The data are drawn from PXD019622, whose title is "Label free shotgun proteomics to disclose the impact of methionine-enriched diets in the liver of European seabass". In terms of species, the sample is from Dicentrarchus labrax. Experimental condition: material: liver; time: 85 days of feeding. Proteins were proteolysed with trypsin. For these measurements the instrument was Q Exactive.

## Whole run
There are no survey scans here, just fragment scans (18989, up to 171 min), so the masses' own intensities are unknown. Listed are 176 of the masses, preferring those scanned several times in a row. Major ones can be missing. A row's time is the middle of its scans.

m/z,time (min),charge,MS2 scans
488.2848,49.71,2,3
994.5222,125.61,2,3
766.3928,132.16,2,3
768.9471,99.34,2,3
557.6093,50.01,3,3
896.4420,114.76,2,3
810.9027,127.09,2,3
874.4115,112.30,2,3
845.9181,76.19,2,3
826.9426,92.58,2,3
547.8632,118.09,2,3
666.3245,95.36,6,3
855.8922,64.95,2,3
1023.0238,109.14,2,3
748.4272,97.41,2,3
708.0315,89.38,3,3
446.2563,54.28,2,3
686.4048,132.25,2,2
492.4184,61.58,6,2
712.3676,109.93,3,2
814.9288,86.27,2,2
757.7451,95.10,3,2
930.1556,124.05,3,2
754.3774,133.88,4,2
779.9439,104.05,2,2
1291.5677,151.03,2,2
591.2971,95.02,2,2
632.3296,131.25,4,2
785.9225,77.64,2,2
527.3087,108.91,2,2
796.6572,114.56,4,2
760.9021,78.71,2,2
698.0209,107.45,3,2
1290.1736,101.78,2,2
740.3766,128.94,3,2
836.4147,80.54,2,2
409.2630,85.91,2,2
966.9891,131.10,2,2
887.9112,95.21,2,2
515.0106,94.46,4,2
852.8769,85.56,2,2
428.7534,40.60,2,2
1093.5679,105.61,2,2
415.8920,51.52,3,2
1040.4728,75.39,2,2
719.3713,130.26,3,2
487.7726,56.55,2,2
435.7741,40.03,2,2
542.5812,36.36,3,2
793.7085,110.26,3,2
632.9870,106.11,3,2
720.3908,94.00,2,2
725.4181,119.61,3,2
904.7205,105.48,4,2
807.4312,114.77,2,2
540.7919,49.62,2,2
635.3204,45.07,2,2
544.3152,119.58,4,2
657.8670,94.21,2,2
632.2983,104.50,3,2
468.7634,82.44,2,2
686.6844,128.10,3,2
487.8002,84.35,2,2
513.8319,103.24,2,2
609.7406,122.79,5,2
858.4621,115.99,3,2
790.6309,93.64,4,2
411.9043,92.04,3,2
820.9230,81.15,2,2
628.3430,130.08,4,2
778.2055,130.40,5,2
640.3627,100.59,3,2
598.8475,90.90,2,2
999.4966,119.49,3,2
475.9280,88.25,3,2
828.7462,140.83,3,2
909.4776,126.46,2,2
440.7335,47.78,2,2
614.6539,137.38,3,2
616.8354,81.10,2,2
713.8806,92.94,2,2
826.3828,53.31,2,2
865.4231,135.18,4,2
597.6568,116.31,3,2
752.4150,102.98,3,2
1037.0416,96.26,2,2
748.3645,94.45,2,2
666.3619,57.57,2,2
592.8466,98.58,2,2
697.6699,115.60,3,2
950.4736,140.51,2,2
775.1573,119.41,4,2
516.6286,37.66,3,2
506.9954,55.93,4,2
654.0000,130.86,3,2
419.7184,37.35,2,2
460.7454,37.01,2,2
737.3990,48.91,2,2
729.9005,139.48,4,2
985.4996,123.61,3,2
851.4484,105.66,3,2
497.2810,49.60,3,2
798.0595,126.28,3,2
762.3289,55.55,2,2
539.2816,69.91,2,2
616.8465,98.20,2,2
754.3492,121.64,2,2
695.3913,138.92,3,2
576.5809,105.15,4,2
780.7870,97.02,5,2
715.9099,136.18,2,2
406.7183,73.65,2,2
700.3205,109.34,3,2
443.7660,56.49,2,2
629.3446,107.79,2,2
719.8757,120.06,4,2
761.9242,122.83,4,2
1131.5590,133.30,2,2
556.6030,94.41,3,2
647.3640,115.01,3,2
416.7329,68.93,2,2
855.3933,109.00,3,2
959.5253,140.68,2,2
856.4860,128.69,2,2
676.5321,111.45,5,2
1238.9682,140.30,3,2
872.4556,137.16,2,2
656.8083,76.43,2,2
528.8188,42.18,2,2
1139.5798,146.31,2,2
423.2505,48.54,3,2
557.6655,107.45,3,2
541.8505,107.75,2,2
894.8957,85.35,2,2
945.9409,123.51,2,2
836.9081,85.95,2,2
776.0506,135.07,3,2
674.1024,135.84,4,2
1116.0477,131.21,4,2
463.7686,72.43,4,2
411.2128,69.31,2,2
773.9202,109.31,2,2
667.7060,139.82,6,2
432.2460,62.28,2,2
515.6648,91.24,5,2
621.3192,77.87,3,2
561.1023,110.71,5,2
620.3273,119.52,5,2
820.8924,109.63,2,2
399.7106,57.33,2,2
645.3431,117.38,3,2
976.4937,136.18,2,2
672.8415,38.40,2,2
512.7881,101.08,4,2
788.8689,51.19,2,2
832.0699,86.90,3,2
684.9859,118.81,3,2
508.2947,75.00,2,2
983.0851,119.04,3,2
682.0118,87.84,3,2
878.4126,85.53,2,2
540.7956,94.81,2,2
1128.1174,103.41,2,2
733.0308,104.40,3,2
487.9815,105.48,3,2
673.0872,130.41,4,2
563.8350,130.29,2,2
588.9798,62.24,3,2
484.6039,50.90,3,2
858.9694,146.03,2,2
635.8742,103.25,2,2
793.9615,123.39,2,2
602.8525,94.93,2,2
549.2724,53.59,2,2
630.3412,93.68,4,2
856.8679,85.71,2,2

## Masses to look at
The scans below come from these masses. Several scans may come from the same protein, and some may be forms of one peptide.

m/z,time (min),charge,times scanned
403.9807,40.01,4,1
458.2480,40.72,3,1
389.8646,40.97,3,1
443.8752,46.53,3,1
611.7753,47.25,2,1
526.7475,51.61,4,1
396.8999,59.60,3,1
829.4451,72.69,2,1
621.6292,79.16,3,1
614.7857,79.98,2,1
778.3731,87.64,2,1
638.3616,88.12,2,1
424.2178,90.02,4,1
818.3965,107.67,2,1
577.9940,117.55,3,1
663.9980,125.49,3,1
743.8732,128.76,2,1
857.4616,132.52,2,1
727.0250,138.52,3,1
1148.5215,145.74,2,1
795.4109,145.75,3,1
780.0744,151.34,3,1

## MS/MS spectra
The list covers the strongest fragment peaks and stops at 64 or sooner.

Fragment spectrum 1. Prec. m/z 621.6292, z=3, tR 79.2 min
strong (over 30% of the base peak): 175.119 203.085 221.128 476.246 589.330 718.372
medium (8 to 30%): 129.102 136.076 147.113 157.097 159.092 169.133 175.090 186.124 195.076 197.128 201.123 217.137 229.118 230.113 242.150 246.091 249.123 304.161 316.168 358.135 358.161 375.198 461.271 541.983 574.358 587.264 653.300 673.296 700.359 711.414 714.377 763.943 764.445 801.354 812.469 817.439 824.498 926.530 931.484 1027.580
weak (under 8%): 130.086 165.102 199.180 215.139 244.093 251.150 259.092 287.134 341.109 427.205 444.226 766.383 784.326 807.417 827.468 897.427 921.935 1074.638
Matched peaks:
175.119: y1 +R
304.161: y2 +E
375.198: y3 +A
476.246: y4 +T
589.330: y5 +L
718.372: y6 +E
817.439: y7 +V
931.484: y8 +N
203.085: b2 +AM
316.168: b3 +L
444.226: b4 +Q
673.296: b6 +ND
801.354: b7 +Q
287.134: y2-NH3
230.113: y4-NH3²⁺
700.359: y6-H2O
427.205: b4-NH3
784.326: b7-NH3
175.090: a2
197.128: internal LT-H2O
201.123: internal VE-CO
215.139: internal LT
229.118: internal VE
242.150: internal LQ
244.093: internal DQ
246.091: internal MN
358.135: internal QND
Top hit: AMLQNDQMNVELTAER
Match confidence: 99%
Competing matches: none
Source protein: Myosin-9 (LOC127357124, A0A8C4IEF8)

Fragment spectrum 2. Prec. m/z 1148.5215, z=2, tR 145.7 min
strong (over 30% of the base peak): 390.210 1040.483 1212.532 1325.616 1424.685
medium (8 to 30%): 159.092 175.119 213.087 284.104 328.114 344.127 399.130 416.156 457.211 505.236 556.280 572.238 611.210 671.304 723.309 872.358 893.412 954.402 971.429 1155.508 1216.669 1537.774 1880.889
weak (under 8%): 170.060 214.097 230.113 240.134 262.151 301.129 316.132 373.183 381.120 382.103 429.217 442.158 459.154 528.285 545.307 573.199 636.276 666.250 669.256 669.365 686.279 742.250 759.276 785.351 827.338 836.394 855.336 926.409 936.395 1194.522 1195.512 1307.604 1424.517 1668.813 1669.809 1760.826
Matched peaks:
175.119: y1 +R
262.151: y2 +S
390.210: y3 +Q
505.236: y4 +D
636.276: y5 +M
723.309: y6 +S
836.394: y7 +L
893.412: y8 +G
1040.483: y9 +F
1155.508: y10 +D
1212.532: y11 +G
1325.616: y12 +I
1424.685: y13 +V
1537.774: y14 +L
1668.813: y15 +M
1880.889: y17 +PD
301.129: b2 +WN
416.156: b3 +D
759.276: b6 +PDM
872.358: b7 +L
971.429: b8 +V
373.183: y3-NH3
1194.522: y11-H2O
1195.512: y11-NH3
1307.604: y12-H2O
284.104: b2-NH3
399.130: b3-NH3
611.210: b5-NH3
742.250: b6-NH3
855.336: b7-NH3
954.402: b8-NH3
213.087: internal DP
328.114: internal DPD
344.127: internal PDM
442.158: internal NDPD
457.211: internal PDML
459.154: internal DPDM
556.280: internal PDMLV
669.365: internal PDMLVI
159.092: Imm-W
1669.809: y15 isotope
Top hit: WNDPDMLVIGDFGLSMDQSR
Match confidence: 99%
Competing matches: none
Source protein: Alpha-galactosidase (LOC127367896, A0A8C4EKG7)

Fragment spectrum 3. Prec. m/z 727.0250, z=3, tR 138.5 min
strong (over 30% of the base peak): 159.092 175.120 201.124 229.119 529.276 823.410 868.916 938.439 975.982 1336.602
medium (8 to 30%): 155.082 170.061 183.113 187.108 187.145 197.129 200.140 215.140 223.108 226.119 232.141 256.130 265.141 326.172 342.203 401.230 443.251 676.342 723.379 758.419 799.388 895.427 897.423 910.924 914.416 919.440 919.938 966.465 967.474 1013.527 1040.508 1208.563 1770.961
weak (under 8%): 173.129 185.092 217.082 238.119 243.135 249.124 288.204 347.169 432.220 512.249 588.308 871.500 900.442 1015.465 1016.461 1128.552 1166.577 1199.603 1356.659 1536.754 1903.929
Matched peaks:
175.120: y1 +R
432.220: y4 +GAE
529.276: y5 +P
265.141: y5²⁺
676.342: y6 +F
823.410: y7 +F
938.439: y8 +D
1336.602: y11 +PWD
868.916: y14²⁺ +PFR
919.440: y15²⁺ +T
975.982: y16²⁺ +L
1040.508: y17²⁺ +E
229.119: b2 +VE
342.203: b3 +L
443.251: b4 +T
1356.659: b11
512.249: y5-NH3
910.924: y15-NH3²⁺
967.474: y16-NH3²⁺
201.124: a2
155.082: internal PG
187.145: internal LT-CO
197.129: internal LT-H2O
215.140: internal LT
226.119: internal PGA
243.135: internal EL
401.230: internal PFR
799.388: internal PFRPWD
159.092: Imm-W
919.938: y15²⁺ isotope
Top hit: VELTPFRPWDDFFPGAER
Match confidence: 99%
Competing matches: none
Source protein: PRA1 family protein (arl6ip5a, A0A8C4ILX2)

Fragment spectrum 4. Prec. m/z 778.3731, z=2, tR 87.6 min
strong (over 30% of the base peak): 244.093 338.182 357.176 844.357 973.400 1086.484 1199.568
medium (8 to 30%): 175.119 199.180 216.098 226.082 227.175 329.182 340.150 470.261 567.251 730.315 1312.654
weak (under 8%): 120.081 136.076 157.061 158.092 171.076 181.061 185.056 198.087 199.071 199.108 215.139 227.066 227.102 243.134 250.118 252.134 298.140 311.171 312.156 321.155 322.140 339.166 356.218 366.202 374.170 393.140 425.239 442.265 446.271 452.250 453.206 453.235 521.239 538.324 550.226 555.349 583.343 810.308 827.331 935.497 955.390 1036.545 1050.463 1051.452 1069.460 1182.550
Matched peaks:
175.119: y1 +R
338.182: y2 +Y
453.206: y3 +D
567.251: y4 +N
730.315: y5 +Y
844.357: y6 +N
973.400: y7 +E
1086.484: y8 +L
1199.568: y9 +L
1312.654: y10 +L
244.093: b2 +NE
357.176: b3 +L
470.261: b4 +L
583.343: b5 +L
158.092: y1-NH3
321.155: y2-NH3
550.226: y4-NH3
827.331: y6-NH3
955.390: y7-H2O
1069.460: y8-NH3
1182.550: y9-NH3
226.082: b2-H2O
227.066: b2-NH3
339.166: b3-H2O
340.150: b3-NH3
452.250: b4-H2O
453.235: b4-NH3
216.098: a2
329.182: a3
442.265: a4
555.349: a5
199.180: internal LL-CO
215.139: internal EL-CO
227.175: internal LL
243.134: internal EL
356.218: internal ELL
393.140: internal YND
136.076: Imm-Y
Top hit: NELLLENYNDYR
Match confidence: 99%
Competing matches: none
Source protein: Myosin-9 (LOC127357124, A0A8C4IEF8)

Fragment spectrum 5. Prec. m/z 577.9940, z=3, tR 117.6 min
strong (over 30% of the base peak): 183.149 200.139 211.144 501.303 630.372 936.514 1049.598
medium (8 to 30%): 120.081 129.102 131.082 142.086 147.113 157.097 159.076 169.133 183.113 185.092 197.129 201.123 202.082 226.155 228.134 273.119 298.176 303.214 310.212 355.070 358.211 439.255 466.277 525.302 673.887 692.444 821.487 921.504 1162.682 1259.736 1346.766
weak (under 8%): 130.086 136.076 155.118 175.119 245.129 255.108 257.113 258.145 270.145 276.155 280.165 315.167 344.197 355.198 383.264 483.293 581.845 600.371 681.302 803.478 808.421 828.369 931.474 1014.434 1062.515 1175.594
Matched peaks:
147.113: y1 +K
303.214: y2 +R
466.277: y3 +Y
692.444: y5 +LL
821.487: y6 +E
936.514: y7 +D
1049.598: y8 +L
525.302: y8²⁺
1162.682: y9 +I
581.845: y9²⁺
1259.736: y10 +P
630.372: y10²⁺
1346.766: y11 +S
673.887: y11²⁺
159.076: b2 +AS
273.119: b3 +N
129.102: y1-H2O
130.086: y1-NH3
803.478: y6-H2O
255.108: b3-H2O
131.082: a2
157.097: internal SP-CO
183.113: internal IS-H2O
183.149: internal PI-CO
185.092: internal SP
200.139: internal NI-CO
201.123: internal IS
202.082: internal SN
211.144: internal PI
228.134: internal NI
280.165: internal ISP-H2O
298.176: internal ISP
315.167: internal SNI
439.255: internal PILD
136.076: Imm-Y
Top hit: ASNISPILDELLYRK
Match confidence: 99%
Competing matches: none
Source protein: PYD and CARD domain containing (pycard, A0A8P4KMA8)

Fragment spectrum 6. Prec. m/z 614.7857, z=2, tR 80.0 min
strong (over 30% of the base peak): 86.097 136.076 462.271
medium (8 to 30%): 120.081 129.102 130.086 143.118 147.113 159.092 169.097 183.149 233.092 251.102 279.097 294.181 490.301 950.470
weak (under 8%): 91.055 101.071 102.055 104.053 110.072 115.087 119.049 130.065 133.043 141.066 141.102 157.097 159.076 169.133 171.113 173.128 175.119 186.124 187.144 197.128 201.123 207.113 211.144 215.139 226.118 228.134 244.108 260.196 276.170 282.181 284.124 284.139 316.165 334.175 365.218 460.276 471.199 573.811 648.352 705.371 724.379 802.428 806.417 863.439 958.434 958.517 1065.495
Matched peaks:
147.113: y1 +K
294.181: y2 +F
365.218: y3 +A
462.271: y4 +P
648.352: y5 +W
705.371: y6 +G
806.417: y7 +T
863.439: y8 +G
950.470: y9 +S
1065.495: y10 +D
279.097: b2 +YD
129.102: y1-H2O
130.086: y1-NH3
276.170: y2-H2O
316.165: y5-NH3²⁺
251.102: a2
141.066: internal GT-H2O
141.102: internal PA-CO
159.076: internal GT
169.097: internal PA
244.108: internal GW
284.139: internal WP
120.081: Imm-F
136.076: Imm-Y
159.092: Imm-W
Top hit: YDSGTGWPAFK
Match confidence: 99%
Competing matches: none
Source protein: Methionine-R-sulfoxide reductase B2, mitochondrial (armc3, A0A8C4NMI6)

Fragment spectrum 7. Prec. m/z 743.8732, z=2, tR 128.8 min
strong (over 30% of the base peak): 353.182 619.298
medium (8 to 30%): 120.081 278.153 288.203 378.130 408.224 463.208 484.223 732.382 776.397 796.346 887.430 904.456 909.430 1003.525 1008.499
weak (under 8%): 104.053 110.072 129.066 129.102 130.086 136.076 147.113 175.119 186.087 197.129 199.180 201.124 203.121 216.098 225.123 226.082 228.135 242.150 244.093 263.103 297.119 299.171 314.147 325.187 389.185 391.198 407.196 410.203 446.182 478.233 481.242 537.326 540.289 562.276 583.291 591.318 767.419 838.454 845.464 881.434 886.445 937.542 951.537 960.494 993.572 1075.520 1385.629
Matched peaks:
147.113: y1 +K
278.153: y2 +M
407.196: y3 +E
478.233: y4 +A
591.318: y5 +L
776.397: y7 +GQ
904.456: y8 +Q
1003.525: y9 +V
225.123: b2 +(-17.03)-QL
353.182: b3 +Q
484.223: b4 +M
583.291: b5 +V
129.102: y1-H2O
130.086: y1-NH3
389.185: y3-H2O
886.445: y8-H2O
887.430: y8-NH3
197.129: a2
325.187: a3
186.087: internal QG
228.135: internal VQ
242.150: internal LQ
299.171: internal GQL
314.147: internal QGQ
104.053: Imm-M
Top hit: (-17.03)-QLQMVQGQLAEMK
Match confidence: 99%
Competing matches: none
Source protein: Myosin-9 (LOC127357124, A0A8C4IEF8)
Probable second peptide in the scan: NEPVDRLPMLLIANLHDIR, 3+, precursor 743.74. Ions: y1 175.119, b2 244.093, y2 288.203, y4 540.289, y6 767.419, y7 838.454, y8 951.537

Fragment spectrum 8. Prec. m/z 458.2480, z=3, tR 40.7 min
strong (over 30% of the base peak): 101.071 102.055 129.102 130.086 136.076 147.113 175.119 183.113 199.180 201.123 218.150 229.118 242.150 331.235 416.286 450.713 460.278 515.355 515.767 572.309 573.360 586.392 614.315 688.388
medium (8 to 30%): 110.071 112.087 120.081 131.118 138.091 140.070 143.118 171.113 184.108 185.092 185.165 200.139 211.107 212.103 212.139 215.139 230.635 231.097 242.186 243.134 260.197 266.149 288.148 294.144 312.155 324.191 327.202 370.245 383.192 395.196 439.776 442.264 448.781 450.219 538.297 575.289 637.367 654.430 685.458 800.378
Matched peaks:
147.113: y1 +K
218.150: y2 +A
331.235: y3 +L
460.278: y4 +E
573.360: y5 +L
688.388: y6 +D
242.186: b2 +KL
370.245: b3 +Q
614.315: b5 +ED
800.378: b7 +AD
129.102: y1-H2O
130.086: y1-NH3
200.139: y2-H2O
201.123: y2-NH3
442.264: y4-H2O
101.071: Imm-Q
102.055: Imm-E
Top hit: KLQEDADLELAK
Match confidence: 99%
Competing matches: none
Source protein: Eukaryotic translation initiation factor 3 subunit J (EIF3J, A0A8C4HWV0)

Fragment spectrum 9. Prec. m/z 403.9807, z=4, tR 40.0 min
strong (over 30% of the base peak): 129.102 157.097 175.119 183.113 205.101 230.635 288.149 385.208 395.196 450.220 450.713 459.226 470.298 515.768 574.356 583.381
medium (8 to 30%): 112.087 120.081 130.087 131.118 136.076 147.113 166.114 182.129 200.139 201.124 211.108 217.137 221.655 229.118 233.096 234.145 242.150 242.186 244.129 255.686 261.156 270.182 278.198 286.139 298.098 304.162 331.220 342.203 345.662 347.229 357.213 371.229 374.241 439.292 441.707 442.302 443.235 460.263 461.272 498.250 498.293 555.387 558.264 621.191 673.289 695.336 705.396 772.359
Matched peaks:
175.119: y1 +R
331.220: y2 +R
166.114: y2²⁺
460.263: y3 +E
230.635: y3²⁺
288.149: y4²⁺ +D
345.662: y5²⁺ +D
395.196: y6²⁺ +V
459.226: y7²⁺ +Q
515.768: y8²⁺ +L
242.186: b2 +LK
371.229: b3 +E
470.298: b4 +V
583.381: b5 +I
443.235: y3-NH3
558.264: y4-NH3
673.289: y5-NH3
772.359: y6-NH3
450.220: y7-H2O²⁺
450.713: y7-NH3²⁺
442.302: a4
555.387: a5
201.124: internal EV-CO
211.108: internal EV-H2O
229.118: internal EV
242.150: internal LQ
342.203: internal EVI
357.213: internal KEV
112.087: Imm-R-NH3
Top hit: LKEVILQVDDERR
Match confidence: 99%
Competing matches: none
Source protein: Myosin-9 (LOC127357124, A0A8C4IEF8)

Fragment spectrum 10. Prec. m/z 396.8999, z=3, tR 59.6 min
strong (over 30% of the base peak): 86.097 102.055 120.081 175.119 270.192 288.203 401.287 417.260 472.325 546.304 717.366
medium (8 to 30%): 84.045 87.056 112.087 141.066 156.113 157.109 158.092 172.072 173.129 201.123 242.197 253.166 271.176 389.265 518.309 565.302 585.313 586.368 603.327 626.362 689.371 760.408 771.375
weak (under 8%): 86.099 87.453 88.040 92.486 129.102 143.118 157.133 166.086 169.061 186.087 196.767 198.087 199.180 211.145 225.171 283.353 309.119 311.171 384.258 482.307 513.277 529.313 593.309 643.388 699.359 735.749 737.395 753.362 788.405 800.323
Matched peaks:
175.119: y1 +R
288.203: y2 +L
401.287: y3 +L
472.325: y4 +A
201.123: b3²⁺ +MLR
717.366: b7
788.405: b8 +A
157.109: y1-H2O
158.092: y1-NH3
270.192: y2-H2O
271.176: y2-NH3
384.258: y3-NH3
699.359: b7-H2O
771.375: b8-NH3
689.371: a7
760.408: a8
86.097: Imm-L/I
112.087: Imm-R-NH3
Top hit: MLRSAASALLR
Match confidence: 75%
Competing matches: none
Source protein: Glycine--tRNA ligase (A0A8C4FCL3), if the peptide is right

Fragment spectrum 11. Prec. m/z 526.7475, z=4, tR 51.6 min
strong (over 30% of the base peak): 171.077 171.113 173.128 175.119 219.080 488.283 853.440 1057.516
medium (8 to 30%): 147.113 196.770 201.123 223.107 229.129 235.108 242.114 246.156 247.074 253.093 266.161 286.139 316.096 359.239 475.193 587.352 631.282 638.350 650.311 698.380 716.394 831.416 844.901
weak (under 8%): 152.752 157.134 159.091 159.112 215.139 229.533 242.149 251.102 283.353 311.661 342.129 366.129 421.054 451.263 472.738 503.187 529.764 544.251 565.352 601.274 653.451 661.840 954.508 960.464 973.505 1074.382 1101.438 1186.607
Matched peaks:
175.119: y1 +R
246.156: y2 +A
359.239: y3 +L
488.283: y4 +E
587.352: y5 +V
716.394: y6 +E
831.416: y7 +D
960.464: y8 +E
1057.516: y9 +P
661.840: y11²⁺ +HK
171.113: b2 +AV
286.139: b3 +D
229.129: y2-NH3
698.380: y6-H2O
342.129: internal PED
366.129: internal SYD
503.187: internal SYDH
544.251: internal YDHK
Top hit: AVDMSYDHKPEDEVELAR
Match confidence: 99%
Competing matches: none
Source protein: Protein phosphatase 1G (ppm1g, A0A8C4E8W5)

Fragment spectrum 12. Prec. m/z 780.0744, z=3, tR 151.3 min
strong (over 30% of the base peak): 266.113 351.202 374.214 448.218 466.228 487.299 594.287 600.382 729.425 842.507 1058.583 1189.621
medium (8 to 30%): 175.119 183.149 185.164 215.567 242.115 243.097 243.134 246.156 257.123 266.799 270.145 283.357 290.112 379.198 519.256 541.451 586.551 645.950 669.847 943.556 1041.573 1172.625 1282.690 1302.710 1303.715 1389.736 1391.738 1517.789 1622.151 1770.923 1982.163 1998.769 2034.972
Matched peaks:
175.119: y1 +R
246.156: y2 +A
374.214: y3 +Q
487.299: y4 +L
600.382: y5 +L
729.425: y6 +E
842.507: y7 +I
943.556: y8 +T
1058.583: y9 +D
1189.621: y10 +M
1302.710: y11 +L
1389.736: y12 +S
1517.789: y14 +GA
266.113: b3 +(-17.03)-QGP
379.198: b4 +L
466.228: b5 +S
594.287: b7 +AG
448.218: b5-H2O
519.256: b6-H2O
351.202: a4
243.134: internal IE
257.123: internal QGA
1303.715: y11 isotope
Top hit: (-17.03)-QGPLSAGVQGASLMDTIELLQAR
Match confidence: 99%
Competing matches: none
Source protein: Dynactin subunit 2 (DCTN2, E6ZF86)

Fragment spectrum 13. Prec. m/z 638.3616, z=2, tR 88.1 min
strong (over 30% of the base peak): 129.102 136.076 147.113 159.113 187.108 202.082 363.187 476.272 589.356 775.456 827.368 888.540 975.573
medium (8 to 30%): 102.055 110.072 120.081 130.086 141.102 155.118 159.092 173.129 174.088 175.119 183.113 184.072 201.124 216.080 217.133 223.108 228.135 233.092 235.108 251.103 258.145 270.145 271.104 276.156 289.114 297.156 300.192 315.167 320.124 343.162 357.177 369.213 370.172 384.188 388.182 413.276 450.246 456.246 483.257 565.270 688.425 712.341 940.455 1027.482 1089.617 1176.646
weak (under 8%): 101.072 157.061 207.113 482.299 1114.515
Matched peaks:
147.113: y1 +K
276.156: y2 +E
363.187: y3 +S
476.272: y4 +L
589.356: y5 +L
688.425: y6 +V
775.456: y7 +S
888.540: y8 +L
975.573: y9 +S
1089.617: y10 +N
1176.646: y11 +S
187.108: b2 +VS
388.182: b4 +NS
129.102: y1-H2O
130.086: y1-NH3
258.145: y2-H2O
370.172: b4-H2O
483.257: b5-H2O
159.113: a2
173.129: internal SL-CO
174.088: internal SN-CO
183.113: internal SL-H2O
184.072: internal SN-H2O
201.124: internal SL
202.082: internal SN
271.104: internal SNS-H2O
289.114: internal SNS
297.156: internal NSL-H2O
300.192: internal LSV
315.167: internal NSL
413.276: internal LSVL
102.055: Imm-E
Top hit: VSNSLSVLLSEK
Match confidence: 99%
Competing matches: none
Source protein: Eukaryotic translation initiation factor 3 subunit J (EIF3J, A0A8C4HWV0)

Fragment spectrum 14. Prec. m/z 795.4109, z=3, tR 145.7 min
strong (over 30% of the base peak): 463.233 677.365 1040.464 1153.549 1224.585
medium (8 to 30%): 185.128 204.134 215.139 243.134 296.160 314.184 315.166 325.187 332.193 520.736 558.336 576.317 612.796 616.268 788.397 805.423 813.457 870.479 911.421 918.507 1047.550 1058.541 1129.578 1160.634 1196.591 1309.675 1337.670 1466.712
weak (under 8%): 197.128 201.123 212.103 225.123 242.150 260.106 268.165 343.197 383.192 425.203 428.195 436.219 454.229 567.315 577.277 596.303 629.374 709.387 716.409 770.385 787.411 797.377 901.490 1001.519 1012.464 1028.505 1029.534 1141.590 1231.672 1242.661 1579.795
Matched peaks:
204.134: y2 +GK
332.193: y3 +Q
463.233: y4 +M
576.317: y5 +L
677.365: y6 +T
805.423: y7 +Q
918.507: y8 +L
1047.550: y9 +E
1160.634: y10 +I
1231.672: y11 +A
296.160: b3 +(-17.03)-QAL
425.203: b4 +E
797.377: b7 +SER
911.421: b8 +N
1040.464: b9 +E
520.736: b9²⁺
1153.549: b10 +L
577.277: b10²⁺
1224.585: b11 +A
612.796: b11²⁺
1337.670: b12 +I
1466.712: b13 +E
1579.795: b14 +L
314.184: y3-H2O
315.166: y3-NH3
787.411: y7-H2O
788.397: y7-NH3
1029.534: y9-H2O
268.165: a3
1012.464: a9
1196.591: a11
1309.675: a12
185.128: internal AL
197.128: internal TL-H2O
215.139: internal TL
225.123: internal LE-H2O
242.150: internal LQ
243.134: internal LE
260.106: internal MQ
325.187: internal LQT-H2O
343.197: internal LQT
Top hit: (-17.03)-QALESERNELAIELQTLMQGK
Match confidence: 99%
Competing matches: none
Source protein: Myosin-9 (LOC127357124, A0A8C4IEF8)

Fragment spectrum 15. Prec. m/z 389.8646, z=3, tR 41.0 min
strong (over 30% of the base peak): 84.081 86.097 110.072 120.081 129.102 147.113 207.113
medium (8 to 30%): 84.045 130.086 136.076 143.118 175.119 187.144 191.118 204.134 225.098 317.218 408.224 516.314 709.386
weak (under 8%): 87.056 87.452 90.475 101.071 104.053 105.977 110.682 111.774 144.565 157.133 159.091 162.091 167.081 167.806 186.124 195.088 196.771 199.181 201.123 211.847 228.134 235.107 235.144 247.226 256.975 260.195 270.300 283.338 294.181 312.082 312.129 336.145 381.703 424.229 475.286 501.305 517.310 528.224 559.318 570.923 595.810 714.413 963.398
Matched peaks:
147.113: y1 +K
204.134: y2 +G
317.218: y3 +L
475.286: y5 +SA
709.386: y7 +SF
235.107: b2 +SF
129.102: y1-H2O
130.086: y1-NH3
186.124: y2-H2O
528.224: b5-H2O
207.113: a2
225.098: internal SH
312.129: internal SHS
84.081: Imm-K-NH3
86.097: Imm-L/I
110.072: Imm-H
120.081: Imm-F
Top hit: SFSHSFSALGK
Match confidence: 99%
Competing matches: none
Source protein: MIF4G domain-containing protein (LOC127374963, A0A8C4EF64)

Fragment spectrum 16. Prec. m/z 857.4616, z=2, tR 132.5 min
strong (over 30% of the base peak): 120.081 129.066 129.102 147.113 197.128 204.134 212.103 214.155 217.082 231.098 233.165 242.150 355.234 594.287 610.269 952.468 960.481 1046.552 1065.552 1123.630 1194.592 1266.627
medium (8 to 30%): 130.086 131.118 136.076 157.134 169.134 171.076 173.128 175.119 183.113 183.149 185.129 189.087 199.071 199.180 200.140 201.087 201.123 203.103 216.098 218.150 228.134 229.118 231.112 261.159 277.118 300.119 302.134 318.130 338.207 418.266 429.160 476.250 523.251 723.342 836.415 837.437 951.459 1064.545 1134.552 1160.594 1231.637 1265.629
Matched peaks:
147.113: y1 +K
204.134: y2 +G
523.251: y5 +FGN(+0.98)
594.287: y6 +A
836.415: y8 +LE
1046.552: y10 +PI
1160.594: y11 +N
1231.637: y12 +A
242.150: b2 +QL
355.234: b3 +L
129.102: y1-H2O
130.086: y1-NH3
302.134: y3-NH3
338.207: b3-NH3
214.155: a2
120.081: Imm-F
Top hit: QLLQANPILEAFGN(+0.98)GK
Match confidence: 95%
Competing matches: none
Source protein: Myosin-9 (LOC127357124, A0A8C4IEF8)

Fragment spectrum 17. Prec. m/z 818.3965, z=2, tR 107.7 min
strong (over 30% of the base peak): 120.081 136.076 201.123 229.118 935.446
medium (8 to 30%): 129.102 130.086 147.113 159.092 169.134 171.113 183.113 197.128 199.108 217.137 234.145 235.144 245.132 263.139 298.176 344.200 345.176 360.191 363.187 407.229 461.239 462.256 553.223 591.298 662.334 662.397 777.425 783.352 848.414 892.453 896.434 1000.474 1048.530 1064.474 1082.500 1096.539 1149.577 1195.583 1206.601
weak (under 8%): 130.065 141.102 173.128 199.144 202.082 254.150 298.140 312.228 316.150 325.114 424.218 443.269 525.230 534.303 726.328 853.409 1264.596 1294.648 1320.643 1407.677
Matched peaks:
147.113: y1 +K
234.145: y2 +S
363.187: y3 +E
462.256: y4 +V
591.298: y5 +E
662.334: y6 +A
848.414: y7 +W
935.446: y8 +S
1048.530: y9 +L
1149.577: y10 +T
1206.601: y11 +G
1320.643: y12 +N
1407.677: y13 +S
229.118: b2 +DL
316.150: b3 +S
129.102: y1-H2O
130.086: y1-NH3
345.176: y3-H2O
298.140: b3-H2O
201.123: a2
202.082: internal SN
159.092: Imm-W
Top hit: DLSNGTLSWAEVESK
Match confidence: 99%
Competing matches: none
Source protein: Glycine--tRNA ligase (A0A8C4FCL3)

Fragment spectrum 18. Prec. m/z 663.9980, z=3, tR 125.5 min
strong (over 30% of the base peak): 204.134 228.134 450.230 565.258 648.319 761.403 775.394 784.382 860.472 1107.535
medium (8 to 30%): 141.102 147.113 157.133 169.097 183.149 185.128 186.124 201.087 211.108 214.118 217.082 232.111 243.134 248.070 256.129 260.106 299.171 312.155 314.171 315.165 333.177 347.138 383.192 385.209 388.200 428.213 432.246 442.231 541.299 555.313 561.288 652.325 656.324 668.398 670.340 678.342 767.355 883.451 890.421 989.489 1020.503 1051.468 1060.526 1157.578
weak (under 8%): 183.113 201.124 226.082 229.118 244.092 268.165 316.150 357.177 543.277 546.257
Matched peaks:
147.113: y1 +K
204.134: y2 +G
333.177: y3 +E
432.246: y4 +V
561.288: y5 +E
648.319: y6 +S
761.403: y7 +L
860.472: y8 +V
1020.503: y9 +C(+57.02)
1107.535: y10 +S
228.134: b2 +VQ
299.171: b3 +A
428.213: b4 +E
541.299: b5 +L
670.340: b6 +E
784.382: b7 +N
883.451: b8 +V
186.124: y2-H2O
315.165: y3-H2O
316.150: y3-NH3
543.277: y5-H2O
211.108: b2-NH3
652.325: b6-H2O
767.355: b7-NH3
183.113: internal LS-H2O
201.087: internal AE
201.124: internal LS
214.118: internal NV
217.082: internal SE
226.082: internal EN-H2O
229.118: internal EV
232.111: internal C(+57.02)V-CO
243.134: internal EL
244.092: internal EN
248.070: internal SC(+57.02)
260.106: internal C(+57.02)V
314.171: internal AEL
347.138: internal VSC(+57.02)
357.177: internal LEN
442.231: internal QAEL
Top hit: VQAELENVSC(+57.02)VLSEVEGK
Match confidence: 99%
Competing matches: none
Source protein: Myosin-9 (LOC127357124, A0A8C4IEF8)
Probable second peptide in the scan: AIAELGIYPAVDPLDSTSR, 3+, precursor 663.35. Ions: b2 185.128, b4 385.209, y4 450.230, b6 555.313, y5 565.258, b7 668.398, y6 678.342, y7 775.394, y8 890.421, y9 989.489, y10 1060.526, y11 1157.578

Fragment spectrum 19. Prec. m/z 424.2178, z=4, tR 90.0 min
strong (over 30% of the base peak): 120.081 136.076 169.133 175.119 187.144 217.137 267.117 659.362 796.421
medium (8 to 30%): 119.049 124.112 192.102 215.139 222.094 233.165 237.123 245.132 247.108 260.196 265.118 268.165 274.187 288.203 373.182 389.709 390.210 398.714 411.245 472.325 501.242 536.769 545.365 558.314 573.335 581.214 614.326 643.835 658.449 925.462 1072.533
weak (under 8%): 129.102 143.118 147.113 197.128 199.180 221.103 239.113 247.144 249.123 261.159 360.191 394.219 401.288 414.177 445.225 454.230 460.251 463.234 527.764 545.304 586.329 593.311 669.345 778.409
Matched peaks:
175.119: y1 +R
274.187: y2 +V
411.245: y3 +H
558.314: y4 +F
659.362: y5 +T
796.421: y6 +H
398.714: y6²⁺
925.462: y7 +E
463.234: y7²⁺
1072.533: y8 +F
536.769: y8²⁺
593.311: y9²⁺ +I
643.835: y10²⁺ +T
245.132: b2 +IM
394.219: y3-NH3
778.409: y6-H2O
389.709: y6-H2O²⁺
454.230: y7-H2O²⁺
527.764: y8-H2O²⁺
217.137: a2
187.144: internal TI-CO
197.128: internal TI-H2O
215.139: internal TI
221.103: internal HT-H2O
233.165: internal IF-CO
237.123: internal YT-CO
239.113: internal HT
247.108: internal YT-H2O
249.123: internal TF
261.159: internal IF
265.118: internal YT
414.177: internal FEH
120.081: Imm-F
136.076: Imm-Y
390.210: y6-H2O²⁺ isotope
Top hit: IMYTIFEHTFHVR
Match confidence: 99%
Competing matches: none
Source protein: Glycine--tRNA ligase (A0A8C4FCL3)

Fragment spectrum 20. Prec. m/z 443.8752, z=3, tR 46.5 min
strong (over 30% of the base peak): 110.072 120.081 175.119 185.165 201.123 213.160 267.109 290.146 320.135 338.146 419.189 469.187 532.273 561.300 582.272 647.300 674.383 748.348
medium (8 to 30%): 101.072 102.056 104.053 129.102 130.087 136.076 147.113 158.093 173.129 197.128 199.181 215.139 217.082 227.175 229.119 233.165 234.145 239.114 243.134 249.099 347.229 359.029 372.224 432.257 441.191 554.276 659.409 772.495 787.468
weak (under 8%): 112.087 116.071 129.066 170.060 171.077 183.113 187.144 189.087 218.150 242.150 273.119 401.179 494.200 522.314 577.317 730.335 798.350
Matched peaks:
175.119: y1 +R
290.146: y2 +D
419.189: y3 +E
532.273: y4 +L
647.300: y5 +D
748.348: y6 +T
267.109: b2 +HE
338.146: b3 +A
469.187: b4 +M
582.272: b5 +I
798.350: b7 +TD
158.093: y1-NH3
273.119: y2-NH3
401.179: y3-H2O
730.335: y6-H2O
249.099: b2-H2O
320.135: b3-H2O
239.114: a2
441.191: a4
554.276: a5
187.144: internal IT-CO
189.087: internal TD-CO
197.128: internal IT-H2O
201.123: internal DL-CO
215.139: internal IT
217.082: internal TD
229.119: internal DL
243.134: internal LE
102.056: Imm-E
104.053: Imm-M
110.072: Imm-H
112.087: Imm-R-NH3
Top hit: HEAMITDLEDR
Match confidence: 99%
Competing matches: none
Source protein: Myosin-9 (LOC127357124, A0A8C4IEF8)

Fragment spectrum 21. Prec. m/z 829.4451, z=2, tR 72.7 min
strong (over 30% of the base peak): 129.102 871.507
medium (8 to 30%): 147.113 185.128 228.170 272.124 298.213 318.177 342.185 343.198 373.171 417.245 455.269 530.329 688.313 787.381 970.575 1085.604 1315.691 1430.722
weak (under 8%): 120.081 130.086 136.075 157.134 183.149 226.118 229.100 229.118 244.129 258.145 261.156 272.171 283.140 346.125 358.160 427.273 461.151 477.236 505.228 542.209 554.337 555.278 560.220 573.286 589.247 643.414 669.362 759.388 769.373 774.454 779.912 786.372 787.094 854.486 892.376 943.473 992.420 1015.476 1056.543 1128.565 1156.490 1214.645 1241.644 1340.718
Matched peaks:
147.113: y1 +K
261.156: y2 +N
318.177: y3 +G
417.245: y4 +V
530.329: y5 +L
643.414: y6 +I
774.454: y7 +M
871.507: y8 +P
970.575: y9 +V
1085.604: y10 +D
1214.645: y11 +E
1315.691: y12 +T
1430.722: y13 +D
779.912: y14²⁺ +K
228.170: b2 +VK
343.198: b3 +D
573.286: b5 +TE
688.313: b6 +D
787.381: b7 +V
1015.476: b9 +PM
1128.565: b10 +I
1241.644: b11 +L
1340.718: b12 +V
129.102: y1-H2O
130.086: y1-NH3
244.129: y2-NH3
854.486: y8-NH3
555.278: b5-H2O
769.373: b7-H2O
759.388: a7
229.100: internal PM
342.185: internal PMI
346.125: internal DTE
455.269: internal PMIL
461.151: internal DTED
554.337: internal PMILV
Top hit: VKDTEDVPMILVGNK
Match confidence: 99%
Competing matches: none
Source protein: Ras-related protein Rap-1b (LOC127358598, A0A8C4H588)

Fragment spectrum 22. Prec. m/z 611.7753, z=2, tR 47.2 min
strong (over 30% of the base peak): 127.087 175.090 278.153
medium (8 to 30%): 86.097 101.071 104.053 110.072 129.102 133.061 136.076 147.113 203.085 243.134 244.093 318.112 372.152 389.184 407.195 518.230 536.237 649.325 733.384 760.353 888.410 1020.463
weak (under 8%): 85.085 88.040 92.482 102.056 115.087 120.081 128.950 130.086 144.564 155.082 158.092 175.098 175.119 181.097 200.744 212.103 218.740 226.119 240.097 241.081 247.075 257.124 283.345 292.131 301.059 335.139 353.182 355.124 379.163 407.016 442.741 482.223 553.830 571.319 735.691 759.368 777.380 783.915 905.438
Matched peaks:
147.113: y1 +K
278.153: y2 +M
407.195: y3 +E
536.237: y4 +E
649.325: y5 +L
777.380: y6 +Q
905.438: y7 +Q
1020.463: y8 +D
203.085: b2 +AM
318.112: b3 +D
129.102: y1-H2O
130.086: y1-NH3
389.184: y3-H2O
518.230: y4-H2O
759.368: y6-H2O
760.353: y6-NH3
888.410: y7-NH3
175.090: a2
243.134: internal LE
244.093: internal DQ
247.075: internal MD
257.124: internal QQ
372.152: internal DQQ
86.097: Imm-L/I
88.040: Imm-D
101.071: Imm-Q
102.056: Imm-E
104.053: Imm-M
Top hit: AMDQQLEEMK
Match confidence: 99%
Competing matches: none
Source protein: Myosin-9 (LOC127357124, A0A8C4IEF8)

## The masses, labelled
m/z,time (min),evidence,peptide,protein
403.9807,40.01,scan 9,LKEVILQVDDERR,Myosin-9 (A0A8C4IEF8)
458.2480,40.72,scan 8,KLQEDADLELAK,EIF3J
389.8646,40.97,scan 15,SFSHSFSALGK,MIF4G domain-containing protein (A0A8C4EF64)
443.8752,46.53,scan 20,HEAMITDLEDR,Myosin-9 (A0A8C4IEF8)
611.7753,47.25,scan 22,AMDQQLEEMK,Myosin-9 (A0A8C4IEF8)
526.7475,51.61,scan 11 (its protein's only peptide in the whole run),AVDMSYDHKPEDEVELAR,ppm1g (rests on one peptide)
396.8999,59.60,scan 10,MLRSAASALLR (uncertain),"Glycine--tRNA ligase (A0A8C4FCL3), if the peptide is right"
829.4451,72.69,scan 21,VKDTEDVPMILVGNK,Ras-related protein Rap-1b (A0A8C4H588)
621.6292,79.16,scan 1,AMLQNDQMNVELTAER,Myosin-9 (A0A8C4IEF8)
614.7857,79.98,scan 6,YDSGTGWPAFK,armc3
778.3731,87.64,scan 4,NELLLENYNDYR,Myosin-9 (A0A8C4IEF8)
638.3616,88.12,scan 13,VSNSLSVLLSEK,EIF3J
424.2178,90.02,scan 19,IMYTIFEHTFHVR,Glycine--tRNA ligase (A0A8C4FCL3)
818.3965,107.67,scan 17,DLSNGTLSWAEVESK,Glycine--tRNA ligase (A0A8C4FCL3)
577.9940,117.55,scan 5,ASNISPILDELLYRK,pycard
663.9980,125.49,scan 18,VQAELENVSC(+57.02)VLSEVEGK,Myosin-9 (A0A8C4IEF8)
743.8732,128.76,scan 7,(-17.03)-QLQMVQGQLAEMK,Myosin-9 (A0A8C4IEF8)
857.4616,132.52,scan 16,QLLQANPILEAFGN(+0.98)GK,Myosin-9 (A0A8C4IEF8)
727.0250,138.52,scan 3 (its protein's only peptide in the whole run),VELTPFRPWDDFFPGAER,arl6ip5a (rests on one peptide)
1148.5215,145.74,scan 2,WNDPDMLVIGDFGLSMDQSR,Alpha-galactosidase (A0A8C4EKG7)
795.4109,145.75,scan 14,(-17.03)-QALESERNELAIELQTLMQGK,Myosin-9 (A0A8C4IEF8)
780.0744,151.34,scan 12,(-17.03)-QGPLSAGVQGASLMDTIELLQAR,DCTN2

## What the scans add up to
- Scans 1, 4, 7, 9, 14, 16, 18, 20 and 22: 9 peptides of Myosin-9 (LOC127357124, A0A8C4IEF8). These scans cover residues 215-230, 295-306, 1028-1038, 1223-1243, 1281-1298, 1361-1373, 1532-1541, 1758-1773 and 1847-1859 of its 1960 residues.
- Scans 8 and 13: 2 peptides of Eukaryotic translation initiation factor 3 subunit J (EIF3J, A0A8C4HWV0). These scans cover residues 112-123 and 192-203 of its 250 residues.
- Scans 17 and 19: 2 peptides of Glycine--tRNA ligase (A0A8C4FCL3). These scans cover residues 601-613 and 727-741 of its 758 residues. Scan 10 may belong here too.